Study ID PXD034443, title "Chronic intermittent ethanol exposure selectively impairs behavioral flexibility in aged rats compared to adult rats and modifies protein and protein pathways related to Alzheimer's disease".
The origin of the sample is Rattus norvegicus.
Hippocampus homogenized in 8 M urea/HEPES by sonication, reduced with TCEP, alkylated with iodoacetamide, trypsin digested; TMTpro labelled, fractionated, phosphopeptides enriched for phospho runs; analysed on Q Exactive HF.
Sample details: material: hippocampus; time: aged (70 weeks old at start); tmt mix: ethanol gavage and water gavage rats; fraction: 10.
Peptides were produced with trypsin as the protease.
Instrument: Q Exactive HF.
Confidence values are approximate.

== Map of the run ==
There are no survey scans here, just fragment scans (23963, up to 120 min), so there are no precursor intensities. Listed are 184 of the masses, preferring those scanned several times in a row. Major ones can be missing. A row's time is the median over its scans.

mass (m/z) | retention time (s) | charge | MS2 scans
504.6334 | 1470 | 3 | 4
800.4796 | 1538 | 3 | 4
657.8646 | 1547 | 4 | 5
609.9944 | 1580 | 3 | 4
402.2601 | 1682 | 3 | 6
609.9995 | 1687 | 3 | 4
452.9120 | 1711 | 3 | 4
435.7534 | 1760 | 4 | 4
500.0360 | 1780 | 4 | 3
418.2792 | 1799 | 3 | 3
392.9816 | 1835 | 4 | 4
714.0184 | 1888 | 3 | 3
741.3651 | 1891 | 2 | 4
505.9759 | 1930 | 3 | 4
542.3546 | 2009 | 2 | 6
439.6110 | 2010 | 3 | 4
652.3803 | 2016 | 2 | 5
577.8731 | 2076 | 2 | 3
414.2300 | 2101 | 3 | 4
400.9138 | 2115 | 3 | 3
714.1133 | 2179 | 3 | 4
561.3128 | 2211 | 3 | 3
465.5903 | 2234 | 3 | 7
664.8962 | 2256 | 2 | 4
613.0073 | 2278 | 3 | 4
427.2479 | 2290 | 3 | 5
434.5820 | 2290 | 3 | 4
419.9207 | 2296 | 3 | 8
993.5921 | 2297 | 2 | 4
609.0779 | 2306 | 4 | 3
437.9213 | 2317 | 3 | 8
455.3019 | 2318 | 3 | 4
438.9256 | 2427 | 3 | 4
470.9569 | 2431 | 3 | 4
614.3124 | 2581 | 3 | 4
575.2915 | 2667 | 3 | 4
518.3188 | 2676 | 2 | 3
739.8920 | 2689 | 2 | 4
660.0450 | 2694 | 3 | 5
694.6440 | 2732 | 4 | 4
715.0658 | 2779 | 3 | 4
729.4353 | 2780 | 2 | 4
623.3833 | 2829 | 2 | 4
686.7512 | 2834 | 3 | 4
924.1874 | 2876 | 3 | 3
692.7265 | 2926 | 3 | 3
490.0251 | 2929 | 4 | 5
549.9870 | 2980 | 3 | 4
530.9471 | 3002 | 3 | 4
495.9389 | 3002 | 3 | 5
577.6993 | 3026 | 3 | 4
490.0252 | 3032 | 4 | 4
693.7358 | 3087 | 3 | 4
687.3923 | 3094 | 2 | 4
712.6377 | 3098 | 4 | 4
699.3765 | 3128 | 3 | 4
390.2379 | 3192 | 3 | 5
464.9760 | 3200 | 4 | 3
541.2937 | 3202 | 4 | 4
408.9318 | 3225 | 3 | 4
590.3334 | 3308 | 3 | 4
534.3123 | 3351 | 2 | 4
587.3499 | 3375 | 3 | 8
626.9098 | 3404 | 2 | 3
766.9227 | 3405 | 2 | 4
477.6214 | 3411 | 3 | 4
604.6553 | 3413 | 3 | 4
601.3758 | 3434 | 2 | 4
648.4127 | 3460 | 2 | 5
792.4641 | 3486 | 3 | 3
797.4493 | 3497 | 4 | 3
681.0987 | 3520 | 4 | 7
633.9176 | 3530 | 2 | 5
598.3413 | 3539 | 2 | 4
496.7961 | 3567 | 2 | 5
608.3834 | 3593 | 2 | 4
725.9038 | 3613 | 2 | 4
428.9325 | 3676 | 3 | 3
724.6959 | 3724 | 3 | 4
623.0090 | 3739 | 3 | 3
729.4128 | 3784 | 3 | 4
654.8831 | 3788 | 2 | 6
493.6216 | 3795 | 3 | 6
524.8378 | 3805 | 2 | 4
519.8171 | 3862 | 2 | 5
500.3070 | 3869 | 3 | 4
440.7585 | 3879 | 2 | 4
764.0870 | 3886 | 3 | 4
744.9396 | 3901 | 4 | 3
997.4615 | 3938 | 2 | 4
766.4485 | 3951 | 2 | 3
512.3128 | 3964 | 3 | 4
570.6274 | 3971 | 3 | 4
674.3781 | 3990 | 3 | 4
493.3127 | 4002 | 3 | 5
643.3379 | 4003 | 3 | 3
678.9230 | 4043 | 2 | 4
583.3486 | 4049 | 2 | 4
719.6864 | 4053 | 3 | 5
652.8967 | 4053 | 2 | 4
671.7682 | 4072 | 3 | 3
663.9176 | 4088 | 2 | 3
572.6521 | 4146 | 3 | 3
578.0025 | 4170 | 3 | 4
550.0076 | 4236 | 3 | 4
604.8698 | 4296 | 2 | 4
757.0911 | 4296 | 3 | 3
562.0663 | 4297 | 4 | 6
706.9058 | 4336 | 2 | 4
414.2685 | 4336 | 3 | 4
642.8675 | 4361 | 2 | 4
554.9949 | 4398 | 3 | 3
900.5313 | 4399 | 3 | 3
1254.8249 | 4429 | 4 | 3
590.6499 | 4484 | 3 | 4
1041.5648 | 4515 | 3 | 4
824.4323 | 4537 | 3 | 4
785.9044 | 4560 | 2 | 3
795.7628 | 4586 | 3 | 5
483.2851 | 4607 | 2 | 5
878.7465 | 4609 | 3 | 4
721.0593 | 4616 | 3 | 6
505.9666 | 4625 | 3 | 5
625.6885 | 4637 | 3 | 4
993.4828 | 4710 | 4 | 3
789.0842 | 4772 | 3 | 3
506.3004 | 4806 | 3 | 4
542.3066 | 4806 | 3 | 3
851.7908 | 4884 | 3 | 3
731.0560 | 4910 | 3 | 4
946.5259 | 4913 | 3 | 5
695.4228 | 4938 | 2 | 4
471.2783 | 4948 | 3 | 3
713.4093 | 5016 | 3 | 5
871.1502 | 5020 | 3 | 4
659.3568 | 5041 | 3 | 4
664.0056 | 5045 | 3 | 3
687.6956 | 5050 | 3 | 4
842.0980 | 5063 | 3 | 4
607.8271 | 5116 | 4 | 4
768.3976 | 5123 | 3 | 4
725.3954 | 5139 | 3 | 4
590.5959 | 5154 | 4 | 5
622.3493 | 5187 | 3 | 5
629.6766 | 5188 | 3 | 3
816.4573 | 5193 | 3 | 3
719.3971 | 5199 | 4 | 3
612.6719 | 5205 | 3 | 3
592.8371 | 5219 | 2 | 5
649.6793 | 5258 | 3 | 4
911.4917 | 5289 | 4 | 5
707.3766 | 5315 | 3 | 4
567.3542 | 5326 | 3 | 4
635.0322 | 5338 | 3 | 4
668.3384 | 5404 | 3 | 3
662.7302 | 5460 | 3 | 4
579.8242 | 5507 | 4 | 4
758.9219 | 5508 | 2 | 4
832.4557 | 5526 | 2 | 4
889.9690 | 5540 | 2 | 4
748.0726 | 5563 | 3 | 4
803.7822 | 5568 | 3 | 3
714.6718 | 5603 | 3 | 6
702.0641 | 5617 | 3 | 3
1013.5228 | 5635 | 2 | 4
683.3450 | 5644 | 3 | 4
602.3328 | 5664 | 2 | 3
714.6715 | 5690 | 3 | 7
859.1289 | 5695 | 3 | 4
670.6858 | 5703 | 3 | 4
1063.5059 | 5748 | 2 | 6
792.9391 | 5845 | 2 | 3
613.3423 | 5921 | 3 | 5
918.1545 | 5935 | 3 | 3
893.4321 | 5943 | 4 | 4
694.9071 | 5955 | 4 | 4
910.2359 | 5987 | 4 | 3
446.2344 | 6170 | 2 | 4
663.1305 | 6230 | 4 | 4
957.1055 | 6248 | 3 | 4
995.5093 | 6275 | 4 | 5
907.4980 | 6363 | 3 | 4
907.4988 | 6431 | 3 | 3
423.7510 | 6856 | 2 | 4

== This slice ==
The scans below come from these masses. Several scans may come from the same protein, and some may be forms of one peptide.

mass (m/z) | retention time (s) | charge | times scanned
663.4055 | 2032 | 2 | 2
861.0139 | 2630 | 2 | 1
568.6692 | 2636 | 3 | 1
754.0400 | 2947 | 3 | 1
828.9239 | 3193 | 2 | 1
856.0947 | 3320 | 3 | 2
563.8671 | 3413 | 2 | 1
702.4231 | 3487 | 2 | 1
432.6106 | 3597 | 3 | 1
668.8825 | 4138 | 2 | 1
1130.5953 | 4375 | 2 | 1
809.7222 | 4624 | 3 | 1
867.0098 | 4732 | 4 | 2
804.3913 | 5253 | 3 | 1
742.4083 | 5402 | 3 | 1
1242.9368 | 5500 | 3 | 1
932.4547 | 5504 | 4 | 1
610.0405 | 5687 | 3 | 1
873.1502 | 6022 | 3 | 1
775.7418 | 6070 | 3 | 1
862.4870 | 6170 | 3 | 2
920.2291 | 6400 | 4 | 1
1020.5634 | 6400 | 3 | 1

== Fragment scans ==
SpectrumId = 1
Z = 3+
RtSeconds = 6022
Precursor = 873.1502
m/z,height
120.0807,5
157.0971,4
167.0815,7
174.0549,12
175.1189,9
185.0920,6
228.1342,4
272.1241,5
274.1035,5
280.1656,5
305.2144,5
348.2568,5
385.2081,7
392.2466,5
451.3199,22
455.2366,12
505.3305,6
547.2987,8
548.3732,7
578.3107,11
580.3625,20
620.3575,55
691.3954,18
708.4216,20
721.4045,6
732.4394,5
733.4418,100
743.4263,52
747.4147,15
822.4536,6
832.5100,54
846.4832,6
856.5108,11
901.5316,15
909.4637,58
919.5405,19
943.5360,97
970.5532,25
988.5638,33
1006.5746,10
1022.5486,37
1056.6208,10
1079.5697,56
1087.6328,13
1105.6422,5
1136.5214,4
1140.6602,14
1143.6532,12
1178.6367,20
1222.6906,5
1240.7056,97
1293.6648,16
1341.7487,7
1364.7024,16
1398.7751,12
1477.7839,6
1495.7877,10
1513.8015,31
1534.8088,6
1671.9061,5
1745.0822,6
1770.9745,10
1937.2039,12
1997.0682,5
Likeliest peptide: (+304.21)-GTDLW(+31.99)LGVDALGLNIYEK(+304.21)
How sure: fairly confident, 90%
Fragment assignments:
| m/z | ion |
|---|---|
| 451.3199 | y1 |
| 580.3625 | y2 |
| 743.4263 | y3 |
| 856.5108 | y4 |
| 970.5532 | y5 |
| 1140.6602 | y7 |
| 578.3107 | b3 |
| 691.3954 | b4 |
| 909.4637 | b5 |
| 1022.5486 | b6 |
| 1079.5697 | b7 |
| 1178.6367 | b8 |
| 1293.6648 | b9 |
| 1364.7024 | b10 |
| 1477.7839 | b11 |
| 1534.8088 | b12 |
| 846.4832 | y13-NH3++ |
| 272.1241 | internal GVD |
| 385.2081 | internal LGVD |
| 305.2144 | cleaved tag |

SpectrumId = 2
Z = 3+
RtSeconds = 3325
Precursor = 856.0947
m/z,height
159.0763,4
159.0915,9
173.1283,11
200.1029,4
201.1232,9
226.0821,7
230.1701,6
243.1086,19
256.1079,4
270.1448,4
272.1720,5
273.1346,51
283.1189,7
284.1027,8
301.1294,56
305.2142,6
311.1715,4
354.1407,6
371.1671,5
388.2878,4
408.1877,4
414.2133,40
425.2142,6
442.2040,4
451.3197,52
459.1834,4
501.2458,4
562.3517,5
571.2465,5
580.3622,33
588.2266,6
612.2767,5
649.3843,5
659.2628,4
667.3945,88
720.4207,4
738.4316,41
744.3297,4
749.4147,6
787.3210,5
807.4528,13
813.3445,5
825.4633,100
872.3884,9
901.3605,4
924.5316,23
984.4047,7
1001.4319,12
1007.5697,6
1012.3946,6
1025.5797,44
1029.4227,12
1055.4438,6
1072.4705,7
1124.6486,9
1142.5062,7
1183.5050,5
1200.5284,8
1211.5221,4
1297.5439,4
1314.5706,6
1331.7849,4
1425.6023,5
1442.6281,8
Likeliest peptide: NWISENQEAQNQVTVSASEK(+304.21)
How sure: confident, 99%
Fragment assignments:
| m/z | ion |
|---|---|
| 451.3197 | y1 |
| 580.3622 | y2 |
| 667.3945 | y3 |
| 738.4316 | y4 |
| 825.4633 | y5 |
| 924.5316 | y6 |
| 1025.5797 | y7 |
| 1124.6486 | y8 |
| 301.1294 | b2 |
| 414.2133 | b3 |
| 501.2458 | b4 |
| 744.3297 | b6 |
| 872.3884 | b7 |
| 1001.4319 | b8 |
| 1072.4705 | b9 |
| 1200.5284 | b10 |
| 1314.5706 | b11 |
| 1442.6281 | b12 |
| 562.3517 | y2-H2O |
| 649.3843 | y3-H2O |
| 720.4207 | y4-H2O |
| 807.4528 | y5-H2O |
| 1007.5697 | y7-H2O |
| 283.1189 | b2-H2O |
| 284.1027 | b2-NH3 |
| 612.2767 | b5-H2O |
| 984.4047 | b8-NH3 |
| 1055.4438 | b9-NH3 |
| 1183.5050 | b10-NH3 |
| 1297.5439 | b11-NH3 |
| 1425.6023 | b12-NH3 |
| 273.1346 | a2 |
| 159.0763 | internal SA |
| 173.1283 | internal IS-CO |
| 200.1029 | internal AQ |
| 201.1232 | internal IS |
| 243.1086 | internal NQ |
| 371.1671 | internal QNQ |
| 442.2040 | internal AQNQ |
| 459.1834 | internal SENQ |
| 159.0915 | Imm-W |
| 305.2142 | cleaved tag |

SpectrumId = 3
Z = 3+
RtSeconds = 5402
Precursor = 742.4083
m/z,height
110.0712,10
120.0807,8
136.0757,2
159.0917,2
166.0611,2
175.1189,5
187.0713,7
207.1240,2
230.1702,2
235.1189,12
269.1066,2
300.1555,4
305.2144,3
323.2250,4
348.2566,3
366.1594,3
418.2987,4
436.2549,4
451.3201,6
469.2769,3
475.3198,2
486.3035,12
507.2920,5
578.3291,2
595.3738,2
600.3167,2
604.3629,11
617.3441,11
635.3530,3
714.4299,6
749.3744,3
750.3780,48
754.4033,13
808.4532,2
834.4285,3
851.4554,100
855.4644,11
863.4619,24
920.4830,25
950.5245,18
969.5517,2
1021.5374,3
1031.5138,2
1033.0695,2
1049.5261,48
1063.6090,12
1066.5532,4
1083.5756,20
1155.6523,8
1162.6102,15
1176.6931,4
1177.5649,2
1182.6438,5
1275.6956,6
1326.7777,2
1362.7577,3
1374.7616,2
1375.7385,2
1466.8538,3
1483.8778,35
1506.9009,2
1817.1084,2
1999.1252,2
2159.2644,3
Likeliest peptide: (+304.21)-MAAGDLGELLVPHMPTIR
How sure: confident, 99%
Fragment assignments:
| m/z | ion |
|---|---|
| 175.1189 | y1 |
| 486.3035 | y4 |
| 617.3441 | y5 |
| 754.4033 | y6 |
| 851.4554 | y7 |
| 950.5245 | y8 |
| 1063.6090 | y9 |
| 1176.6931 | y10 |
| 1362.7577 | y12 |
| 436.2549 | b1 |
| 507.2920 | b2 |
| 578.3291 | b3 |
| 635.3530 | b4 |
| 750.3780 | b5 |
| 863.4619 | b6 |
| 920.4830 | b7 |
| 1049.5261 | b8 |
| 1162.6102 | b9 |
| 1275.6956 | b10 |
| 1374.7616 | b11 |
| 469.2769 | y4-NH3 |
| 600.3167 | y5-NH3 |
| 834.4285 | y7-NH3 |
| 1031.5138 | b8-H2O |
| 1021.5374 | a8 |
| 187.0713 | internal GE |
| 207.1240 | internal PH-CO |
| 235.1189 | internal PH |
| 269.1066 | internal HM |
| 300.1555 | internal LGE |
| 366.1594 | internal PHM |
| 110.0712 | Imm-H |
| 305.2144 | cleaved tag |

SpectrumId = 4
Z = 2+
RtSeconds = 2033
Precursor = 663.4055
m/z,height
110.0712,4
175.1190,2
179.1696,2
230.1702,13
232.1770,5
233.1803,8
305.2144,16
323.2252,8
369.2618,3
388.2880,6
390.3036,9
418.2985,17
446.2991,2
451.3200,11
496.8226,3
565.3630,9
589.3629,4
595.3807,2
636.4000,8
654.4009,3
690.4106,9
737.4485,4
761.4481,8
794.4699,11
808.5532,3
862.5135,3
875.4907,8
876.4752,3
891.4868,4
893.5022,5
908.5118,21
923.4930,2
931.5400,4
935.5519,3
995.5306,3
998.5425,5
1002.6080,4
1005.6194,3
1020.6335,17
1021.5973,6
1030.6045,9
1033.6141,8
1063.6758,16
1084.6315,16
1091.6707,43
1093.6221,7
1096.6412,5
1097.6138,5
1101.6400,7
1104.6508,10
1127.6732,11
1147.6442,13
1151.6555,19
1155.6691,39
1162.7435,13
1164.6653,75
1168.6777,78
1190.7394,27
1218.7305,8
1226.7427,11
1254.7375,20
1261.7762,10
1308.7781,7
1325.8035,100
Likeliest peptide: (+304.21)-INGTANK(+304.21)
How sure: confident, 99%
Fragment assignments:
| m/z | ion |
|---|---|
| 451.3200 | y1 |
| 565.3630 | y2 |
| 636.4000 | y3 |
| 737.4485 | y4 |
| 794.4699 | y5 |
| 908.5118 | y6 |
| 418.2985 | b1 |
| 589.3629 | b3 |
| 690.4106 | b4 |
| 761.4481 | b5 |
| 875.4907 | b6 |
| 891.4868 | y6-NH3 |
| 390.3036 | a1 |
| 654.4009 | precursor-H2O++ |
| 1325.8035 | precursor |
| 305.2144 | cleaved tag |

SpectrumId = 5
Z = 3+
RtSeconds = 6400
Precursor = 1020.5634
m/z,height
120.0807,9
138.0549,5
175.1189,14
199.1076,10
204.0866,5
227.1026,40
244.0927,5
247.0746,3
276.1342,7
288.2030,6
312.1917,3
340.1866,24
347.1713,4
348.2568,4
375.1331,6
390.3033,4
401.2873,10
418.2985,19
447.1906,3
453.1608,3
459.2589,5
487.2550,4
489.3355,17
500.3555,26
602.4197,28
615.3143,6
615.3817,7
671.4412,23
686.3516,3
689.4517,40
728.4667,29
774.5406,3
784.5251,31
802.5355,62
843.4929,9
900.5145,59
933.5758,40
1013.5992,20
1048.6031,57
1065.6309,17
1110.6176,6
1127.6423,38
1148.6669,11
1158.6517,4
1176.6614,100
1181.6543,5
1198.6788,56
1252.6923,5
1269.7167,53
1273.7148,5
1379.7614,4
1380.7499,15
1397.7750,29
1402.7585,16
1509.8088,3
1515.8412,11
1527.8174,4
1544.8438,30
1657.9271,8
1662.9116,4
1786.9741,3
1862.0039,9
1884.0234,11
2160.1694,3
Likeliest peptide: (+304.21)-IALSLMDQPELFQAANLGDLDVLLR
How sure: confident, 99%
Fragment assignments:
| m/z | ion |
|---|---|
| 175.1189 | y1 |
| 288.2030 | y2 |
| 401.2873 | y3 |
| 500.3555 | y4 |
| 615.3817 | y5 |
| 728.4667 | y6 |
| 843.4929 | y7 |
| 900.5145 | y8 |
| 1013.5992 | y9 |
| 1127.6423 | y10 |
| 1198.6788 | y11 |
| 1269.7167 | y12 |
| 1397.7750 | y13 |
| 1544.8438 | y14 |
| 1657.9271 | y15 |
| 1786.9741 | y16 |
| 1884.0234 | y17 |
| 418.2985 | b1 |
| 489.3355 | b2 |
| 602.4197 | b3 |
| 689.4517 | b4 |
| 802.5355 | b5 |
| 933.5758 | b6 |
| 1048.6031 | b7 |
| 1176.6614 | b8 |
| 1273.7148 | b9 |
| 1402.7585 | b10 |
| 1515.8412 | b11 |
| 1662.9116 | b12 |
| 1862.0039 | b14 |
| 2160.1694 | b17 |
| 1110.6176 | y10-NH3 |
| 1181.6543 | y11-NH3 |
| 1252.6923 | y12-NH3 |
| 1379.7614 | y13-H2O |
| 1380.7499 | y13-NH3 |
| 1527.8174 | y14-NH3 |
| 671.4412 | b4-H2O |
| 784.5251 | b5-H2O |
| 1158.6517 | b8-H2O |
| 390.3033 | a1 |
| 774.5406 | a5 |
| 1148.6669 | a8 |
| 199.1076 | internal PE-CO |
| 227.1026 | internal PE |
| 244.0927 | internal DQ |
| 247.0746 | internal MD |
| 276.1342 | internal FQ |
| 340.1866 | internal PEL |
| 347.1713 | internal FQA |
| 375.1331 | internal MDQ |
| 447.1906 | internal SLMD |
| 487.2550 | internal PELF |
| 615.3143 | internal PELFQ |
| 686.3516 | internal PELFQA |
| 120.0807 | Imm-F |

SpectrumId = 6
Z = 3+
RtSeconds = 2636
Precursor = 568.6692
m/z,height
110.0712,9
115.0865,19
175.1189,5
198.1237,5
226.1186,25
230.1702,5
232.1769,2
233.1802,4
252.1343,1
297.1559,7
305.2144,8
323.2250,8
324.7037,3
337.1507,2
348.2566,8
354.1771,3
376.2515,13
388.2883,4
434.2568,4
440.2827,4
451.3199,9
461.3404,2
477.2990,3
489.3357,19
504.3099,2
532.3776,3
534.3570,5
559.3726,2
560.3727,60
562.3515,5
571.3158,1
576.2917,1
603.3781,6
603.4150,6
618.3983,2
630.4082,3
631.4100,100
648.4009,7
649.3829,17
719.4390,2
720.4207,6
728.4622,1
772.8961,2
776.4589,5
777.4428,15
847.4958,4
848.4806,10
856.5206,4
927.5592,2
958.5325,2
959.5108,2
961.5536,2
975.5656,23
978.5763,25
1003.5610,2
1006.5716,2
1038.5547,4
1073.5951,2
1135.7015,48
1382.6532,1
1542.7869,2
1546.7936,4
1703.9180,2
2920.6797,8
Likeliest peptide: (+304.21)-ALAAPQAGAN(-17.03)TK(+304.21)
How sure: leaning, 70%
Fragment assignments:
| m/z | ion |
|---|---|
| 451.3199 | y1 |
| 649.3829 | y3 |
| 720.4207 | y4 |
| 777.4428 | y5 |
| 848.4806 | y6 |
| 1073.5951 | y8 |
| 376.2515 | b1 |
| 489.3357 | b2 |
| 560.3727 | b3 |
| 631.4100 | b4 |
| 728.4622 | b5 |
| 856.5206 | b6 |
| 927.5592 | b7 |
| 534.3570 | y2-H2O |
| 958.5325 | y7-H2O |
| 959.5108 | y7-NH3 |
| 348.2566 | a1 |
| 461.3404 | a2 |
| 532.3776 | a3 |
| 603.4150 | a4 |
| 198.1237 | internal PQ-CO |
| 226.1186 | internal PQ |
| 297.1559 | internal APQ |
| 354.1771 | internal PQAG |
| 305.2144 | cleaved tag |

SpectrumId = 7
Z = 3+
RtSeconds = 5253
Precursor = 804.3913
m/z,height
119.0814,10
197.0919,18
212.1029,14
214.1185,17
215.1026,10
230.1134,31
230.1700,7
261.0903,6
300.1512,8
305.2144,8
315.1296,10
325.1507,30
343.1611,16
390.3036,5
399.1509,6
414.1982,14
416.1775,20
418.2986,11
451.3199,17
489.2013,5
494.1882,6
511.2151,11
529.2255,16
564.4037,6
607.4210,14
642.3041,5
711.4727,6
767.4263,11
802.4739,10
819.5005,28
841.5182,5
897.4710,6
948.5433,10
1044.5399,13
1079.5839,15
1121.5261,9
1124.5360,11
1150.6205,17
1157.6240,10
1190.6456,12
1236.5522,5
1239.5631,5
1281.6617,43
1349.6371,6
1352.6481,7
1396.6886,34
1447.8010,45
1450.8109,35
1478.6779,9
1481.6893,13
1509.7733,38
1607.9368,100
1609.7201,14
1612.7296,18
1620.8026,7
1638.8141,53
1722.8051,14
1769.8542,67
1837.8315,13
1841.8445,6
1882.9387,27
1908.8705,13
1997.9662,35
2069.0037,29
Likeliest peptide: (+42.01)-ATQADLMELDMAMEPDRK(+304.21)
How sure: confident, 99%
Fragment assignments:
| m/z | ion |
|---|---|
| 451.3199 | y1 |
| 607.4210 | y2 |
| 819.5005 | y4 |
| 948.5433 | y5 |
| 1079.5839 | y6 |
| 1150.6205 | y7 |
| 1281.6617 | y8 |
| 1396.6886 | y9 |
| 1509.7733 | y10 |
| 1638.8141 | y11 |
| 1769.8542 | y12 |
| 1882.9387 | y13 |
| 1997.9662 | y14 |
| 2069.0037 | y15 |
| 215.1026 | b2 |
| 343.1611 | b3 |
| 414.1982 | b4 |
| 529.2255 | b5 |
| 642.3041 | b6 |
| 802.4739 | y4-NH3 |
| 1620.8026 | y11-H2O |
| 197.0919 | b2-H2O |
| 325.1507 | b3-H2O |
| 511.2151 | b5-H2O |
| 212.1029 | internal TQ-H2O |
| 230.1134 | internal TQ |
| 261.0903 | internal ME |
| 315.1296 | internal QAD |
| 416.1775 | internal TQAD |
| 489.2013 | internal DLME |
| 305.2144 | cleaved tag |

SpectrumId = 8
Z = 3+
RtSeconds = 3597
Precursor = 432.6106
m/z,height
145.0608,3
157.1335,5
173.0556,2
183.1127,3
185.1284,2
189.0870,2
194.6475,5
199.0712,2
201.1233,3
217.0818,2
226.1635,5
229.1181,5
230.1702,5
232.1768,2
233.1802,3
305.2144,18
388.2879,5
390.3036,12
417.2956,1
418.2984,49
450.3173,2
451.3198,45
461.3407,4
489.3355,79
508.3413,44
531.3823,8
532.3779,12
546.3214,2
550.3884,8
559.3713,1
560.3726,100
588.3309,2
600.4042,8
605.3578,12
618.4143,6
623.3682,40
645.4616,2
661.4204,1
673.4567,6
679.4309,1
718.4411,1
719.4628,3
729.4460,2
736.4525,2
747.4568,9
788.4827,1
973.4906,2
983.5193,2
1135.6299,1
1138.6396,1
Likeliest peptide: (+304.21)-LAAEGVK(+304.21)
How sure: fairly confident, 90%
Fragment assignments:
| m/z | ion |
|---|---|
| 451.3198 | y1 |
| 226.1635 | y1++ |
| 550.3884 | y2 |
| 736.4525 | y4 |
| 418.2984 | b1 |
| 489.3355 | b2 |
| 560.3726 | b3 |
| 718.4411 | y4-H2O |
| 390.3036 | a1 |
| 461.3407 | a2 |
| 532.3779 | a3 |
| 305.2144 | cleaved tag |

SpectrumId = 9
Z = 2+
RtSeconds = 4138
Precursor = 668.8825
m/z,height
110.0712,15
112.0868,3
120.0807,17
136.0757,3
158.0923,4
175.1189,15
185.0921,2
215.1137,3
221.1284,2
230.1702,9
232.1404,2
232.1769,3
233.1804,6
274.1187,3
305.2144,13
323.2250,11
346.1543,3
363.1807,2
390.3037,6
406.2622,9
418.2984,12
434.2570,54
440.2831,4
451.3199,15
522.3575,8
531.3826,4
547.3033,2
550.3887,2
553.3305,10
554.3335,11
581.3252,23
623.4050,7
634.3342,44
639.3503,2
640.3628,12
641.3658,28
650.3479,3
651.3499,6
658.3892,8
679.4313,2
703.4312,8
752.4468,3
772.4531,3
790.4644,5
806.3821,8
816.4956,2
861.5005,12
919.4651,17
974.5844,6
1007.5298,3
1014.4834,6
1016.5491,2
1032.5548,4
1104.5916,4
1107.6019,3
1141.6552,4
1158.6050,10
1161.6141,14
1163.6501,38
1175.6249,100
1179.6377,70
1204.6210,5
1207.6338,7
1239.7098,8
Likeliest peptide: (+304.21)-ILGN(+0.98)SALMGR
How sure: confident, 99%
Fragment assignments:
| m/z | ion |
|---|---|
| 175.1189 | y1 |
| 232.1404 | y2 |
| 363.1807 | y3 |
| 547.3033 | y5 |
| 634.3342 | y6 |
| 806.3821 | y8 |
| 919.4651 | y9 |
| 418.2984 | b1 |
| 531.3826 | b2 |
| 703.4312 | b4 |
| 790.4644 | b5 |
| 861.5005 | b6 |
| 974.5844 | b7 |
| 158.0923 | y1-NH3 |
| 215.1137 | y2-NH3 |
| 346.1543 | y3-NH3 |
| 772.4531 | b5-H2O |
| 390.3037 | a1 |
| 112.0868 | Imm-R-NH3 |
| 305.2144 | cleaved tag |

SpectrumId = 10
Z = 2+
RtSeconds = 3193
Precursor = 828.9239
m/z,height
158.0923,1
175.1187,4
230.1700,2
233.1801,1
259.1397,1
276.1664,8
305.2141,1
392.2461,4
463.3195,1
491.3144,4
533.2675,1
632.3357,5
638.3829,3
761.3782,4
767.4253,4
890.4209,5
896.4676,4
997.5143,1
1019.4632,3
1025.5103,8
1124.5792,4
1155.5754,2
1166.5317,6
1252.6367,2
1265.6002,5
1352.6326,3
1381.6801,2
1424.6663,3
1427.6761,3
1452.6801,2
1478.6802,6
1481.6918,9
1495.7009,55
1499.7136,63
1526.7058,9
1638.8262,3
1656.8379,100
Likeliest peptide: (+304.21)-SVFEEEVQETR
How sure: confident, 99%
Fragment assignments:
| m/z | ion |
|---|---|
| 175.1187 | y1 |
| 276.1664 | y2 |
| 533.2675 | y4 |
| 632.3357 | y5 |
| 761.3782 | y6 |
| 890.4209 | y7 |
| 1019.4632 | y8 |
| 1166.5317 | y9 |
| 1265.6002 | y10 |
| 392.2461 | b1 |
| 491.3144 | b2 |
| 638.3829 | b3 |
| 767.4253 | b4 |
| 896.4676 | b5 |
| 1025.5103 | b6 |
| 1124.5792 | b7 |
| 1252.6367 | b8 |
| 1381.6801 | b9 |
| 158.0923 | y1-NH3 |
| 259.1397 | y2-NH3 |
| 463.3195 | a2 |
| 997.5143 | a6 |
| 1656.8379 | precursor |
| 305.2141 | cleaved tag |

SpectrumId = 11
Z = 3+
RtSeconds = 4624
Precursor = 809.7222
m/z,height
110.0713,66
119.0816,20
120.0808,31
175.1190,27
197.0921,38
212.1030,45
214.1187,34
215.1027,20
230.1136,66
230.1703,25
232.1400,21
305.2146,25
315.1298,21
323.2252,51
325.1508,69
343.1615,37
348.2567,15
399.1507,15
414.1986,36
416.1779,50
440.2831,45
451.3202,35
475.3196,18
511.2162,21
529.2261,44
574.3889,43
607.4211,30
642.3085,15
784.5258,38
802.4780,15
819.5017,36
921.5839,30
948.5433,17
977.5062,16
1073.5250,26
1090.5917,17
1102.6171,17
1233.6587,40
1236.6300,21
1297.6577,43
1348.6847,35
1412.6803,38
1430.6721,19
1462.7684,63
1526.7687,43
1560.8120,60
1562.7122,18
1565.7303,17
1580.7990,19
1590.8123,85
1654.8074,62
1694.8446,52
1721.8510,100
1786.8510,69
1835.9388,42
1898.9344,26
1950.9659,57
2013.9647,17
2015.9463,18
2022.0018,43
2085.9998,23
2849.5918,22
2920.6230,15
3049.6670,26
Against scan 7, this peptide measures about 15.99 Da heavier. Shared peaks include that scan's b3, b4, b5, b6, y1, y2, y4 and y5. Shifted by that mass: that scan's y8 to 1297.6577, y9 to 1412.6803, y11 to 1654.8074, y13 to 1898.9344, y14 to 2013.9647.
Likeliest peptide: (+42.01)-ATQADLMELDMAM(+15.99)EPDRK(+304.21)
How sure: fairly confident, 90%
Other contenders: (+42.01)-ATQADLMELDM(+15.99)AMEPDRK(+304.21), doubtful, 5%
Fragment assignments, assuming the first:
| m/z | ion |
|---|---|
| 451.3202 | y1 |
| 607.4211 | y2 |
| 819.5017 | y4 |
| 948.5433 | y5 |
| 1297.6577 | y8 |
| 1412.6803 | y9 |
| 1654.8074 | y11 |
| 1898.9344 | y13 |
| 2013.9647 | y14 |
| 215.1027 | b2 |
| 343.1615 | b3 |
| 414.1986 | b4 |
| 529.2261 | b5 |
| 642.3085 | b6 |
| 802.4780 | y4-NH3 |
| 1102.6171 | y7-CH4SO |
| 1233.6587 | y8-CH4SO |
| 1348.6847 | y9-CH4SO |
| 1590.8123 | y11-CH4SO |
| 1721.8510 | y12-CH4SO |
| 197.0921 | b2-H2O |
| 325.1508 | b3-H2O |
| 511.2162 | b5-H2O |
| 315.1298 | internal QAD |
| 416.1779 | internal TQAD |
| 305.2146 | cleaved tag |

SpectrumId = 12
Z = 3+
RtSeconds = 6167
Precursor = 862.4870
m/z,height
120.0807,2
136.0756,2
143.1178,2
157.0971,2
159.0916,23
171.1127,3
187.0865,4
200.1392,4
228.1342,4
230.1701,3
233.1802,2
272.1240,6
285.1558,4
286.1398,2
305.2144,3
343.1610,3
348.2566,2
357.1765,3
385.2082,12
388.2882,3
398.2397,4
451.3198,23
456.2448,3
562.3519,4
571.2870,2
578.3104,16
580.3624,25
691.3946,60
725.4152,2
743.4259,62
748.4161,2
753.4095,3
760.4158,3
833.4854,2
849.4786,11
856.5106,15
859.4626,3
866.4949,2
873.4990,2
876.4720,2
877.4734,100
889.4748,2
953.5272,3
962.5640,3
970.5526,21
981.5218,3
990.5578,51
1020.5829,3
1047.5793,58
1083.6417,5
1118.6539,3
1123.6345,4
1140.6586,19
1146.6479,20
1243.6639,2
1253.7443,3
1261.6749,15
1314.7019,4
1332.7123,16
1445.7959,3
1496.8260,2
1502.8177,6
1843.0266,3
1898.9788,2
Compared with scan 1, the neutral mass is about 31.99 Da lighter. Recurring here: that scan's b3, b4, y1, y2, y3, y4, y5 and y7. Moved by the same mass: that scan's b5 to 877.4734, b6 to 990.5578, b7 to 1047.5793, b8 to 1146.6479, b9 to 1261.6749.
Likeliest peptide: (+304.21)-GTDLWLGVDALGLNIYEK(+304.21)
How sure: confident, 99%
Fragment assignments:
| m/z | ion |
|---|---|
| 451.3198 | y1 |
| 580.3624 | y2 |
| 743.4259 | y3 |
| 856.5106 | y4 |
| 970.5526 | y5 |
| 1083.6417 | y6 |
| 1140.6586 | y7 |
| 1253.7443 | y8 |
| 578.3104 | b3 |
| 691.3946 | b4 |
| 877.4734 | b5 |
| 990.5578 | b6 |
| 1047.5793 | b7 |
| 1146.6479 | b8 |
| 1261.6749 | b9 |
| 1332.7123 | b10 |
| 1445.7959 | b11 |
| 1502.8177 | b12 |
| 1843.0266 | b15 |
| 562.3519 | y2-H2O |
| 725.4152 | y3-H2O |
| 953.5272 | y5-NH3 |
| 1123.6345 | y7-NH3 |
| 859.4626 | b5-H2O |
| 1243.6639 | b9-H2O |
| 1314.7019 | b10-H2O |
| 849.4786 | a5 |
| 962.5640 | a6 |
| 1118.6539 | a8 |
| 143.1178 | internal LG-CO |
| 157.0971 | internal GV |
| 171.1127 | internal LG |
| 200.1392 | internal LN-CO |
| 228.1342 | internal LN |
| 272.1240 | internal GVD |
| 285.1558 | internal GLN |
| 286.1398 | internal VDA |
| 343.1610 | internal GVDA |
| 357.1765 | internal DALG |
| 385.2082 | internal LGVD |
| 398.2397 | internal LGLN |
| 136.0756 | Imm-Y |
| 159.0916 | Imm-W |
| 305.2144 | cleaved tag |

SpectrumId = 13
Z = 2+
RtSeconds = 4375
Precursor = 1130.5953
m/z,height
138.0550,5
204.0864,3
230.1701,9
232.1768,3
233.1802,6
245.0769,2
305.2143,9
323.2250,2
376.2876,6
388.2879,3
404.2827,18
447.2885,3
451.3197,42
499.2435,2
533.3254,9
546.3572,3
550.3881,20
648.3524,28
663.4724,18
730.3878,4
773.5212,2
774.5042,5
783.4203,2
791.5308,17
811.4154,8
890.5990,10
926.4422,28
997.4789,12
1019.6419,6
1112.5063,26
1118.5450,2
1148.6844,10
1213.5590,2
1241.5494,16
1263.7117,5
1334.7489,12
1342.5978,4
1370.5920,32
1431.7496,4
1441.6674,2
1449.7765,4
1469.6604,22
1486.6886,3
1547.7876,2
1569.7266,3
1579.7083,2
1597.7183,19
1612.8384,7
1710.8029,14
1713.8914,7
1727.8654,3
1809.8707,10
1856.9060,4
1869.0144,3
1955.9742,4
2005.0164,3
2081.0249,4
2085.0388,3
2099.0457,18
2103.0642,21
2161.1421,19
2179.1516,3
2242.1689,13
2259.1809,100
Likeliest peptide: (+304.21)-VEDYDADEEVQLVK(+304.21)
How sure: confident, 99%
Fragment assignments:
| m/z | ion |
|---|---|
| 451.3197 | y1 |
| 550.3881 | y2 |
| 663.4724 | y3 |
| 791.5308 | y4 |
| 890.5990 | y5 |
| 1019.6419 | y6 |
| 1148.6844 | y7 |
| 1263.7117 | y8 |
| 1334.7489 | y9 |
| 1449.7765 | y10 |
| 1612.8384 | y11 |
| 1727.8654 | y12 |
| 1856.9060 | y13 |
| 404.2827 | b1 |
| 533.3254 | b2 |
| 648.3524 | b3 |
| 811.4154 | b4 |
| 926.4422 | b5 |
| 997.4789 | b6 |
| 1112.5063 | b7 |
| 1241.5494 | b8 |
| 1370.5920 | b9 |
| 1469.6604 | b10 |
| 1597.7183 | b11 |
| 1710.8029 | b12 |
| 1809.8707 | b13 |
| 773.5212 | y4-H2O |
| 774.5042 | y4-NH3 |
| 1579.7083 | b11-H2O |
| 376.2876 | a1 |
| 783.4203 | a4 |
| 1213.5590 | a8 |
| 1342.5978 | a9 |
| 1441.6674 | a10 |
| 1569.7266 | a11 |
| 245.0769 | internal ED |
| 305.2143 | cleaved tag |

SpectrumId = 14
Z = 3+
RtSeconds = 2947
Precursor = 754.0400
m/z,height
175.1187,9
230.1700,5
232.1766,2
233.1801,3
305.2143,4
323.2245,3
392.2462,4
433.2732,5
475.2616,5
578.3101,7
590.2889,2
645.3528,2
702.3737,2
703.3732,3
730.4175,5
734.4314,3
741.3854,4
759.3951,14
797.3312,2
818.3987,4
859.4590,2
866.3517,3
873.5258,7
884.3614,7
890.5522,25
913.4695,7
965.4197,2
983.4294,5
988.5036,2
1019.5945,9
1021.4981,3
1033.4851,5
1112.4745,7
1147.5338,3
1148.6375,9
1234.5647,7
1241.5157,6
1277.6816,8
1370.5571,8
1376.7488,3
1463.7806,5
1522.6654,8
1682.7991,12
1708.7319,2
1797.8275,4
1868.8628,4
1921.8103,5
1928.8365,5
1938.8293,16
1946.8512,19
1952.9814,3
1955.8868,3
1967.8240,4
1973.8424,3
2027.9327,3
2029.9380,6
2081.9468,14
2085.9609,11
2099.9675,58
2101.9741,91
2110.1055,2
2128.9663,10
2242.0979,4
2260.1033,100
Likeliest peptide: (+304.21)-GAPDGGPGLSNSQDLDSGVGR
How sure: fairly confident, 90%
Fragment assignments:
| m/z | ion |
|---|---|
| 175.1187 | y1 |
| 475.2616 | y5 |
| 590.2889 | y6 |
| 703.3732 | y7 |
| 818.3987 | y8 |
| 1033.4851 | y10 |
| 1147.5338 | y11 |
| 1234.5647 | y12 |
| 433.2732 | b2 |
| 645.3528 | b4 |
| 702.3737 | b5 |
| 759.3951 | b6 |
| 913.4695 | b8 |
| 741.3854 | b6-H2O |
| 2260.1033 | precursor |
| 305.2143 | cleaved tag |

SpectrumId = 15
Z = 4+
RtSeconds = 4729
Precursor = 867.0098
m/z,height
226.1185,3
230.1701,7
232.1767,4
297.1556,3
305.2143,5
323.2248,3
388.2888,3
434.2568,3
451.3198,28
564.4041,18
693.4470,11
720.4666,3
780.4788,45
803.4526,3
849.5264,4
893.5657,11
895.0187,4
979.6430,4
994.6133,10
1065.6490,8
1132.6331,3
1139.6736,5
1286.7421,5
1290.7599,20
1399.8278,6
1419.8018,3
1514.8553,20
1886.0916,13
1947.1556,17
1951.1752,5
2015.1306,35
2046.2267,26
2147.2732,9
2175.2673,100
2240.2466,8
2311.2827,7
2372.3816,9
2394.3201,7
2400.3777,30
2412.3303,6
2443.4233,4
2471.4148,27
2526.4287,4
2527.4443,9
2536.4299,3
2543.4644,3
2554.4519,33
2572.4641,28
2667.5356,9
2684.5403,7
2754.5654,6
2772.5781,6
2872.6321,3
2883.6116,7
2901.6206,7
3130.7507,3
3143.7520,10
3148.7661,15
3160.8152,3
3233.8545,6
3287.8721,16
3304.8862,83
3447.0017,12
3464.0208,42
Likeliest peptide: (+304.21)-EK(+304.21)LC(+57.02)FLDK(+304.21)VEPQATISEIK(+304.21)
How sure: confident, 99%
Fragment assignments:
| m/z | ion |
|---|---|
| 451.3198 | y1 |
| 564.4041 | y2 |
| 693.4470 | y3 |
| 780.4788 | y4 |
| 893.5657 | y5 |
| 994.6133 | y6 |
| 1065.6490 | y7 |
| 1290.7599 | y9 |
| 1419.8018 | y10 |
| 1951.1752 | y12 |
| 434.2568 | b1 |
| 979.6430 | b3 |
| 1139.6736 | b4 |
| 1286.7421 | b5 |
| 1399.8278 | b6 |
| 1514.8553 | b7 |
| 1947.1556 | b8 |
| 2046.2267 | b9 |
| 2175.2673 | b10 |
| 2400.3777 | b12 |
| 2471.4148 | b13 |
| 2572.4641 | b14 |
| 2772.5781 | b16 |
| 2901.6206 | b17 |
| 849.5264 | b2-NH3 |
| 2554.4519 | b14-H2O |
| 2667.5356 | b15-H2O |
| 2754.5654 | b16-H2O |
| 2883.6116 | b17-H2O |
| 2147.2732 | a10 |
| 2372.3816 | a12 |
| 2443.4233 | a13 |
| 226.1185 | internal PQ |
| 297.1556 | internal PQA |
| 305.2143 | cleaved tag |

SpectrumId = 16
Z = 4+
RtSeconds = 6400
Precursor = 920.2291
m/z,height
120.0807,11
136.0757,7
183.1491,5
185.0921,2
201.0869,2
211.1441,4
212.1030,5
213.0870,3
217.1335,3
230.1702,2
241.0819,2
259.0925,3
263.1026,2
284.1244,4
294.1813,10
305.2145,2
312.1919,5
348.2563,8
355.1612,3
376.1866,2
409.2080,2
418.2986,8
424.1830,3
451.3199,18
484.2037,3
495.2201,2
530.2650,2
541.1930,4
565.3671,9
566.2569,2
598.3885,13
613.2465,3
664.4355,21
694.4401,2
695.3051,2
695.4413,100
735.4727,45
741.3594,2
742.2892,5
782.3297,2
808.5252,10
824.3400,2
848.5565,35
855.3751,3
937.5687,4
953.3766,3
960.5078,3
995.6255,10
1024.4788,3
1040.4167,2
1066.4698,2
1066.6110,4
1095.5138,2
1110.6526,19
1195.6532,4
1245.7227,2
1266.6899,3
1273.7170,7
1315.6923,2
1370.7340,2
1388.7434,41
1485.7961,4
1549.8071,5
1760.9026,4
Likeliest peptide: (+304.21)-IFVALFDYDPLTMSPNPDAAEEELPFK(+304.21)
How sure: confident, 99%
Fragment assignments:
| m/z | ion |
|---|---|
| 451.3199 | y1 |
| 598.3885 | y2 |
| 695.4413 | y3 |
| 808.5252 | y4 |
| 937.5687 | y5 |
| 1066.6110 | y6 |
| 1195.6532 | y7 |
| 1266.6899 | y8 |
| 1549.8071 | y11 |
| 1760.9026 | y13 |
| 418.2986 | b1 |
| 565.3671 | b2 |
| 664.4355 | b3 |
| 735.4727 | b4 |
| 848.5565 | b5 |
| 995.6255 | b6 |
| 1110.6526 | b7 |
| 1273.7170 | b8 |
| 1388.7434 | b9 |
| 1485.7961 | b10 |
| 1370.7340 | b9-H2O |
| 1245.7227 | a8 |
| 183.1491 | internal PL-CO |
| 185.0921 | internal SP |
| 201.0869 | internal AE |
| 211.1441 | internal PL |
| 212.1030 | internal PN |
| 213.0870 | internal DP |
| 241.0819 | internal EE-H2O |
| 259.0925 | internal EE |
| 263.1026 | internal FD |
| 284.1244 | internal PDA |
| 294.1813 | internal PLT-H2O |
| 312.1919 | internal PLT |
| 355.1612 | internal PDAA |
| 376.1866 | internal LFD |
| 424.1830 | internal PNPD |
| 484.2037 | internal PDAAE |
| 495.2201 | internal PNPDA |
| 530.2650 | internal PLTMS |
| 541.1930 | internal FDYD |
| 566.2569 | internal PNPDAA |
| 613.2465 | internal PDAAEE |
| 120.0807 | Imm-F |
| 136.0757 | Imm-Y |
| 305.2145 | cleaved tag |

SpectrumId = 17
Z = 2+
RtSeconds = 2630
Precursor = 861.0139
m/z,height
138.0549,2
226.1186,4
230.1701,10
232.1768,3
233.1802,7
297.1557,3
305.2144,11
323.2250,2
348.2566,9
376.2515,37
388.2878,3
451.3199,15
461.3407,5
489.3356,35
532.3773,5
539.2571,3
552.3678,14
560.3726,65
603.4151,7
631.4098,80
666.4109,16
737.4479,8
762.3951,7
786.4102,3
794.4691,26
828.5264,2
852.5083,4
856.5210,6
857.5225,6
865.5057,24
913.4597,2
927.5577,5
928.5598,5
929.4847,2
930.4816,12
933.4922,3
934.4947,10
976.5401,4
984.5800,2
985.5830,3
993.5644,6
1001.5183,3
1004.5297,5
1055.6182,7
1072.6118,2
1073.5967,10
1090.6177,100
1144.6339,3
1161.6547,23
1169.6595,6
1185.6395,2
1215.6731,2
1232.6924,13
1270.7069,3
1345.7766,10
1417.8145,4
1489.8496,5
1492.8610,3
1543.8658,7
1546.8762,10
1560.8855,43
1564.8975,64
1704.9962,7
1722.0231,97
Likeliest peptide: (+304.21)-ALAAPQAGANTK(+304.21)
How sure: confident, 99%
Fragment assignments:
| m/z | ion |
|---|---|
| 451.3199 | y1 |
| 552.3678 | y2 |
| 666.4109 | y3 |
| 737.4479 | y4 |
| 794.4691 | y5 |
| 865.5057 | y6 |
| 993.5644 | y7 |
| 1090.6177 | y8 |
| 1161.6547 | y9 |
| 1232.6924 | y10 |
| 1345.7766 | y11 |
| 376.2515 | b1 |
| 489.3356 | b2 |
| 560.3726 | b3 |
| 631.4098 | b4 |
| 856.5210 | b6 |
| 927.5577 | b7 |
| 984.5800 | b8 |
| 1055.6182 | b9 |
| 1169.6595 | b10 |
| 1270.7069 | b11 |
| 976.5401 | y7-NH3 |
| 1072.6118 | y8-H2O |
| 1073.5967 | y8-NH3 |
| 1144.6339 | y9-NH3 |
| 1215.6731 | y10-NH3 |
| 348.2566 | a1 |
| 461.3407 | a2 |
| 532.3773 | a3 |
| 603.4151 | a4 |
| 828.5264 | a6 |
| 852.5083 | precursor-NH3++ |
| 226.1186 | internal PQ |
| 297.1557 | internal APQ |
| 539.2571 | internal PQAGAN |
| 305.2144 | cleaved tag |
| 857.5225 | b6 isotope |
| 928.5598 | b7 isotope |
| 985.5830 | b8 isotope |

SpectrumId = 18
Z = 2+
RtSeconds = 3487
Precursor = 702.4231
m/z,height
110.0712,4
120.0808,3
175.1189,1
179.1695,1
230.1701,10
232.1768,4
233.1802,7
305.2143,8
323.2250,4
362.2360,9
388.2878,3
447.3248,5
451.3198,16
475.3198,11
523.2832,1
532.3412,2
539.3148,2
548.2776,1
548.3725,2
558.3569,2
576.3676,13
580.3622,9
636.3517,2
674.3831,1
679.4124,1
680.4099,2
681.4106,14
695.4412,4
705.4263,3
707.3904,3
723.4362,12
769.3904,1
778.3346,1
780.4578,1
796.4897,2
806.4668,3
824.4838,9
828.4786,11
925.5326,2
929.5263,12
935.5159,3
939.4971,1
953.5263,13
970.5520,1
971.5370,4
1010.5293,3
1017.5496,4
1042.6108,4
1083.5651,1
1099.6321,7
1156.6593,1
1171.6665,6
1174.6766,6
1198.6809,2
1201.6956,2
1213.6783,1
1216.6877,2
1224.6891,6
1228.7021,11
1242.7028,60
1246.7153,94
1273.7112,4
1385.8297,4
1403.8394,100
Likeliest peptide: (+304.21)-GLTFTEK(+304.21)
How sure: confident, 99%
Fragment assignments:
| m/z | ion |
|---|---|
| 451.3198 | y1 |
| 580.3622 | y2 |
| 681.4106 | y3 |
| 828.4786 | y4 |
| 929.5263 | y5 |
| 1042.6108 | y6 |
| 362.2360 | b1 |
| 475.3198 | b2 |
| 576.3676 | b3 |
| 723.4362 | b4 |
| 824.4838 | b5 |
| 953.5263 | b6 |
| 558.3569 | b3-H2O |
| 705.4263 | b4-H2O |
| 806.4668 | b5-H2O |
| 935.5159 | b6-H2O |
| 447.3248 | a2 |
| 548.3725 | a3 |
| 695.4412 | a4 |
| 796.4897 | a5 |
| 925.5326 | a6 |
| 1403.8394 | precursor |
| 120.0808 | Imm-F |
| 305.2143 | cleaved tag |

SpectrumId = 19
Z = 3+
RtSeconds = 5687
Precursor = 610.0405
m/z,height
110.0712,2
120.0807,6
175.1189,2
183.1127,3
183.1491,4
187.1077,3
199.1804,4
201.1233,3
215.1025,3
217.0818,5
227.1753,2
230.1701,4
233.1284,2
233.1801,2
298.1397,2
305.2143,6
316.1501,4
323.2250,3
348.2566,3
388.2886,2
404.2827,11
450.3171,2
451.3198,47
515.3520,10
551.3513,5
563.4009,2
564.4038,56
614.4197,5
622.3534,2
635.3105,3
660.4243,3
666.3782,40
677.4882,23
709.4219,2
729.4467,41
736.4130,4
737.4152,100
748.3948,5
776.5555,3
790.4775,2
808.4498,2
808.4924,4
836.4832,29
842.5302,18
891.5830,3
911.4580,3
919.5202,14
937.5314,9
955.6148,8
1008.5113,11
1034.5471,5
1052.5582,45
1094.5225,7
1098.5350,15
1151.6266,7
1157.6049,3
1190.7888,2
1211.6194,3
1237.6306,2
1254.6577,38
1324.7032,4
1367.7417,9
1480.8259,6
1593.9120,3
Likeliest peptide: (+304.21)-VFDAVTDVIIK(+304.21)
How sure: confident, 99%
Fragment assignments:
| m/z | ion |
|---|---|
| 451.3198 | y1 |
| 564.4038 | y2 |
| 677.4882 | y3 |
| 776.5555 | y4 |
| 891.5830 | y5 |
| 404.2827 | b1 |
| 551.3513 | b2 |
| 666.3782 | b3 |
| 737.4152 | b4 |
| 836.4832 | b5 |
| 937.5314 | b6 |
| 1052.5582 | b7 |
| 1151.6266 | b8 |
| 919.5202 | b6-H2O |
| 1034.5471 | b7-H2O |
| 709.4219 | a4 |
| 808.4924 | a5 |
| 183.1127 | internal VT-H2O |
| 187.1077 | internal DV-CO |
| 199.1804 | internal II-CO |
| 201.1233 | internal VT |
| 215.1025 | internal DV |
| 217.0818 | internal TD |
| 227.1753 | internal II |
| 298.1397 | internal VTD-H2O |
| 316.1501 | internal VTD |
| 120.0807 | Imm-F |
| 305.2143 | cleaved tag |

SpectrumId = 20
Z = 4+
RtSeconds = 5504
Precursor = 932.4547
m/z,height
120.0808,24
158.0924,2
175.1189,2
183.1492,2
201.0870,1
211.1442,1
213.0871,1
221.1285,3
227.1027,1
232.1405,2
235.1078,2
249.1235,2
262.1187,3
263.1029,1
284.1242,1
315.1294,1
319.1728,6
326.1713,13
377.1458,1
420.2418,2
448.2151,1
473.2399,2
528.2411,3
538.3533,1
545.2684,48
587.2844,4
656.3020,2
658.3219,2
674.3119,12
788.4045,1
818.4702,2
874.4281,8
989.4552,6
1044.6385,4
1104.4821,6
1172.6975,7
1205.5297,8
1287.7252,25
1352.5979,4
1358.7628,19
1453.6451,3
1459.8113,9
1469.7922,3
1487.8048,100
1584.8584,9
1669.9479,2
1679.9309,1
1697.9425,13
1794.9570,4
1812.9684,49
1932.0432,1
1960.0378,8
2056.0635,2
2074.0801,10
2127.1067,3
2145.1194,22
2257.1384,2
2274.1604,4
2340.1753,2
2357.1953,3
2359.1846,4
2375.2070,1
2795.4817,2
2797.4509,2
Likeliest peptide: (+304.21)-DRIELLQDAEPLDFNAETFTDDSLEPESGR
How sure: confident, 99%
Fragment assignments:
| m/z | ion |
|---|---|
| 175.1189 | y1 |
| 232.1405 | y2 |
| 319.1728 | y3 |
| 448.2151 | y4 |
| 545.2684 | y5 |
| 674.3119 | y6 |
| 874.4281 | y8 |
| 989.4552 | y9 |
| 1104.4821 | y10 |
| 1205.5297 | y11 |
| 1352.5979 | y12 |
| 1453.6451 | y13 |
| 420.2418 | b1 |
| 818.4702 | b4 |
| 1044.6385 | b6 |
| 1172.6975 | b7 |
| 1287.7252 | b8 |
| 1358.7628 | b9 |
| 1487.8048 | b10 |
| 1584.8584 | b11 |
| 1697.9425 | b12 |
| 1812.9684 | b13 |
| 1960.0378 | b14 |
| 2074.0801 | b15 |
| 2145.1194 | b16 |
| 2274.1604 | b17 |
| 2375.2070 | b18 |
| 158.0924 | y1-NH3 |
| 528.2411 | y5-NH3 |
| 656.3020 | y6-H2O |
| 1469.7922 | b10-H2O |
| 1679.9309 | b12-H2O |
| 1794.9570 | b13-H2O |
| 2056.0635 | b15-H2O |
| 2127.1067 | b16-H2O |
| 2257.1384 | b17-NH3 |
| 2357.1953 | b18-H2O |
| 1459.8113 | a10 |
| 1669.9479 | a12 |
| 1932.0432 | a14 |
| 183.1492 | internal PL-CO |
| 201.0870 | internal AE |
| 211.1442 | internal PL |
| 221.1285 | internal TF-CO |
| 227.1027 | internal EP |
| 235.1078 | internal DF-CO |
| 249.1235 | internal TF |
| 262.1187 | internal FN |
| 263.1029 | internal DF |
| 315.1294 | internal QDA |
| 326.1713 | internal PLD |
| 377.1458 | internal DFN |
| 473.2399 | internal PLDF |
| 587.2844 | internal PLDFN |
| 658.3219 | internal PLDFNA |
| 120.0808 | Imm-F |

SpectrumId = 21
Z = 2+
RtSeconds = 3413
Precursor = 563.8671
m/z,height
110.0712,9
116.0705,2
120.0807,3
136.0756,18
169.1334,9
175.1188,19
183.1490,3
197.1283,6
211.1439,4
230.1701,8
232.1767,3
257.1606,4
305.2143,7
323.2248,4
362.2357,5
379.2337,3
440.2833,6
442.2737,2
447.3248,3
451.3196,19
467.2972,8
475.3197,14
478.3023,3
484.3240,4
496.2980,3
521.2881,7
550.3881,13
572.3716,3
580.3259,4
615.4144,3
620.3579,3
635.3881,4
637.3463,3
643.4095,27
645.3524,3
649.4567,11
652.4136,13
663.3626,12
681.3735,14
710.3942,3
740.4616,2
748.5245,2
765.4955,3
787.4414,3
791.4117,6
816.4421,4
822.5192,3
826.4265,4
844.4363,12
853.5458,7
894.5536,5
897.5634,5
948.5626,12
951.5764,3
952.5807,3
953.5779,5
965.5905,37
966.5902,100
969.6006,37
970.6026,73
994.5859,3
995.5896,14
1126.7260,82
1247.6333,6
Likeliest peptide: (+304.21)-GLPAPIVR
How sure: confident, 99%
Fragment assignments:
| m/z | ion |
|---|---|
| 175.1188 | y1 |
| 484.3240 | y4 |
| 652.4136 | y6 |
| 765.4955 | y7 |
| 362.2357 | b1 |
| 475.3197 | b2 |
| 572.3716 | b3 |
| 643.4095 | b4 |
| 740.4616 | b5 |
| 853.5458 | b6 |
| 257.1606 | y2-NH3 |
| 467.2972 | y4-NH3 |
| 635.3881 | y6-NH3 |
| 447.3248 | a2 |
| 615.4144 | a4 |
| 1126.7260 | precursor |
| 305.2143 | cleaved tag |

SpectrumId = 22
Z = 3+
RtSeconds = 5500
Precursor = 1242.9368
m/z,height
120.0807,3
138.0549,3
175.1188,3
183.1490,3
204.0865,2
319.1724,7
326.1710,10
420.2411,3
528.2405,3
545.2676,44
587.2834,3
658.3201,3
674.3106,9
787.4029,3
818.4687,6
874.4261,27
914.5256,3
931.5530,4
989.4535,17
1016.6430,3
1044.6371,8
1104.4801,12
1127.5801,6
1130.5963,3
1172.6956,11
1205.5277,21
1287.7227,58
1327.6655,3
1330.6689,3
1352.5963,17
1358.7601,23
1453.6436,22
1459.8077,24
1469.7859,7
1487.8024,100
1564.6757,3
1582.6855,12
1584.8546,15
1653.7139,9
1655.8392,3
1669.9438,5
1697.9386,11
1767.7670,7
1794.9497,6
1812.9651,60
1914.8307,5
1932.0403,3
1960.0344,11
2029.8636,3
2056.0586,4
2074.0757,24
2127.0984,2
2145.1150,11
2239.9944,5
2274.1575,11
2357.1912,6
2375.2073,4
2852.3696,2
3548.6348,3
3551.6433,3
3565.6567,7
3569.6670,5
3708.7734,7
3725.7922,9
Same neutral mass as scan 20, in a different charge state and at about the same time. The peaks in common include that scan's y5, y6, y8, y9, y10, y11, y12 and y13.
Likeliest peptide: (+304.21)-DRIELLQDAEPLDFNAETFTDDSLEPESGR
How sure: confident, 99%
Fragment assignments:
| m/z | ion |
|---|---|
| 175.1188 | y1 |
| 319.1724 | y3 |
| 545.2676 | y5 |
| 674.3106 | y6 |
| 874.4261 | y8 |
| 989.4535 | y9 |
| 1104.4801 | y10 |
| 1205.5277 | y11 |
| 1352.5963 | y12 |
| 1453.6436 | y13 |
| 1582.6855 | y14 |
| 1653.7139 | y15 |
| 1767.7670 | y16 |
| 1914.8307 | y17 |
| 2029.8636 | y18 |
| 2239.9944 | y20 |
| 420.2411 | b1 |
| 818.4687 | b4 |
| 931.5530 | b5 |
| 1044.6371 | b6 |
| 1172.6956 | b7 |
| 1287.7227 | b8 |
| 1358.7601 | b9 |
| 1487.8024 | b10 |
| 1584.8546 | b11 |
| 1697.9386 | b12 |
| 1812.9651 | b13 |
| 1960.0344 | b14 |
| 2074.0757 | b15 |
| 2145.1150 | b16 |
| 2274.1575 | b17 |
| 2375.2073 | b18 |
| 528.2405 | y5-NH3 |
| 1564.6757 | y14-H2O |
| 914.5256 | b5-NH3 |
| 1469.7859 | b10-H2O |
| 1794.9497 | b13-H2O |
| 2056.0586 | b15-H2O |
| 2127.0984 | b16-H2O |
| 2357.1912 | b18-H2O |
| 1016.6430 | a6 |
| 1459.8077 | a10 |
| 1669.9438 | a12 |
| 1932.0403 | a14 |
| 326.1710 | internal PLD |
| 587.2834 | internal PLDFN |
| 658.3201 | internal PLDFNA |
| 120.0807 | Imm-F |

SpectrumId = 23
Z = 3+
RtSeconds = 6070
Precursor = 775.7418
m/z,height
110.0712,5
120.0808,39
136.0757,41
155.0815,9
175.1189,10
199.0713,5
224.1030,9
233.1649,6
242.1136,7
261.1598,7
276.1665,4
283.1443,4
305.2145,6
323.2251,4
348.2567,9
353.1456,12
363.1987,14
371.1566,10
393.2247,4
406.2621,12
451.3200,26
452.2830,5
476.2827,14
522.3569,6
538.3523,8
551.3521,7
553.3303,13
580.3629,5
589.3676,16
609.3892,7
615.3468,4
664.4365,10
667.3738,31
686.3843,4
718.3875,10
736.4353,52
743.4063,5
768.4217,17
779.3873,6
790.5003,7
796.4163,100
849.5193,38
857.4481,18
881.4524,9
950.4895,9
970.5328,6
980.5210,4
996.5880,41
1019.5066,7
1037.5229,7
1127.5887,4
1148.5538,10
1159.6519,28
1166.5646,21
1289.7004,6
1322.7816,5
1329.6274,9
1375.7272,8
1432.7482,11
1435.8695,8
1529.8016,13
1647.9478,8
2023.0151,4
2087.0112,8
Likeliest peptide: (+304.21)-TFNEPGSEYFIFLLSTR
How sure: confident, 99%
Fragment assignments:
| m/z | ion |
|---|---|
| 175.1189 | y1 |
| 276.1665 | y2 |
| 363.1987 | y3 |
| 476.2827 | y4 |
| 589.3676 | y5 |
| 736.4353 | y6 |
| 849.5193 | y7 |
| 996.5880 | y8 |
| 1159.6519 | y9 |
| 1375.7272 | y11 |
| 1432.7482 | y12 |
| 1529.8016 | y13 |
| 406.2621 | b1 |
| 553.3303 | b2 |
| 667.3738 | b3 |
| 796.4163 | b4 |
| 950.4895 | b6 |
| 1037.5229 | b7 |
| 1166.5646 | b8 |
| 1329.6274 | b9 |
| 779.3873 | b4-NH3 |
| 1019.5066 | b7-H2O |
| 1148.5538 | b8-H2O |
| 768.4217 | a4 |
| 155.0815 | internal PG |
| 224.1030 | internal PGS-H2O |
| 233.1649 | internal FI-CO |
| 242.1136 | internal PGS |
| 261.1598 | internal FI |
| 371.1566 | internal EPGS |
| 120.0808 | Imm-F |
| 136.0757 | Imm-Y |
| 305.2145 | cleaved tag |

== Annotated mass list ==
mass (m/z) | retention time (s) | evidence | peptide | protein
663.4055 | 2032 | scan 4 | (+304.21)-INGTANK(+304.21) | a variant or close relative of Celf2
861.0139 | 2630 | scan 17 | (+304.21)-ALAAPQAGANTK(+304.21) | Zc2hc1a
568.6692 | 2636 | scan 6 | (+304.21)-ALAAPQAGAN(-17.03)TK(+304.21) (uncertain) | Zc2hc1a, if the peptide is right
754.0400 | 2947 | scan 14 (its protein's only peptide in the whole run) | (+304.21)-GAPDGGPGLSNSQDLDSGVGR | Pdzd4 (rests on one peptide)
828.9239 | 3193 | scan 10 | (+304.21)-SVFEEEVQETR | Lmnb2
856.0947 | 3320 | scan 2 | NWISENQEAQNQVTVSASEK(+304.21) | Pex5l
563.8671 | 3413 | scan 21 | (+304.21)-GLPAPIVR | Bcam
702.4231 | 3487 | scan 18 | (+304.21)-GLTFTEK(+304.21) | Vdac1 (or a close relative)
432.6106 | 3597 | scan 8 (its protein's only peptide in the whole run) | (+304.21)-LAAEGVK(+304.21) | Arsj (rests on one peptide)
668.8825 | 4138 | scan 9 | (+304.21)-ILGN(+0.98)SALMGR | Rimbp2
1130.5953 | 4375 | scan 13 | (+304.21)-VEDYDADEEVQLVK(+304.21) | Bcam
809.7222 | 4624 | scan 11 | (+42.01)-ATQADLMELDMAM(+15.99)EPDRK(+304.21) (site uncertain) | Ctnnb1
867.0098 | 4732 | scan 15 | (+304.21)-EK(+304.21)LC(+57.02)FLDK(+304.21)VEPQATISEIK(+304.21) | Tecr
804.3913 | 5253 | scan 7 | (+42.01)-ATQADLMELDMAMEPDRK(+304.21) | Ctnnb1
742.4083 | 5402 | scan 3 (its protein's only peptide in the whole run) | (+304.21)-MAAGDLGELLVPHMPTIR | Usp13 (rests on one peptide)
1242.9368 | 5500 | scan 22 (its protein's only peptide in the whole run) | (+304.21)-DRIELLQDAEPLDFNAETFTDDSLEPESGR | Lmbrd2 (rests on one peptide)
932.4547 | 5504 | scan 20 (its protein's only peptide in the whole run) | (+304.21)-DRIELLQDAEPLDFNAETFTDDSLEPESGR | Lmbrd2 (rests on one peptide)
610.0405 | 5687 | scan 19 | (+304.21)-VFDAVTDVIIK(+304.21) | Gnai2 (or a close relative)
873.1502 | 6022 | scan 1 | (+304.21)-GTDLW(+31.99)LGVDALGLNIYEK(+304.21) | Ezr
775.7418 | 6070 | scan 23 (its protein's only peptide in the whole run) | (+304.21)-TFNEPGSEYFIFLLSTR | Smarca4 (rests on one peptide)
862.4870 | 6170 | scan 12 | (+304.21)-GTDLWLGVDALGLNIYEK(+304.21) | Ezr
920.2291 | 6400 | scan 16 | (+304.21)-IFVALFDYDPLTMSPNPDAAEEELPFK(+304.21) | Rimbp2
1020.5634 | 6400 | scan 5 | (+304.21)-IALSLMDQPELFQAANLGDLDVLLR | Pex5l

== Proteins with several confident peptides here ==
- Scans 2 and 5: 2 peptides of PEX5-related protein (Pex5l, Q925N3). These scans cover residues 270-289 and 572-596 of its 602 residues.
- Scans 9 and 16: 2 peptides of RIMS-binding protein 2 (Rimbp2, Q9JIR1). These scans cover residues 785-794 and 852-878 of its 1049 residues.
- Scans 13 and 21: 2 peptides of Basal cell adhesion molecule (Bcam, Q9ESS6). These scans cover residues 333-346 and 383-390 of its 624 residues.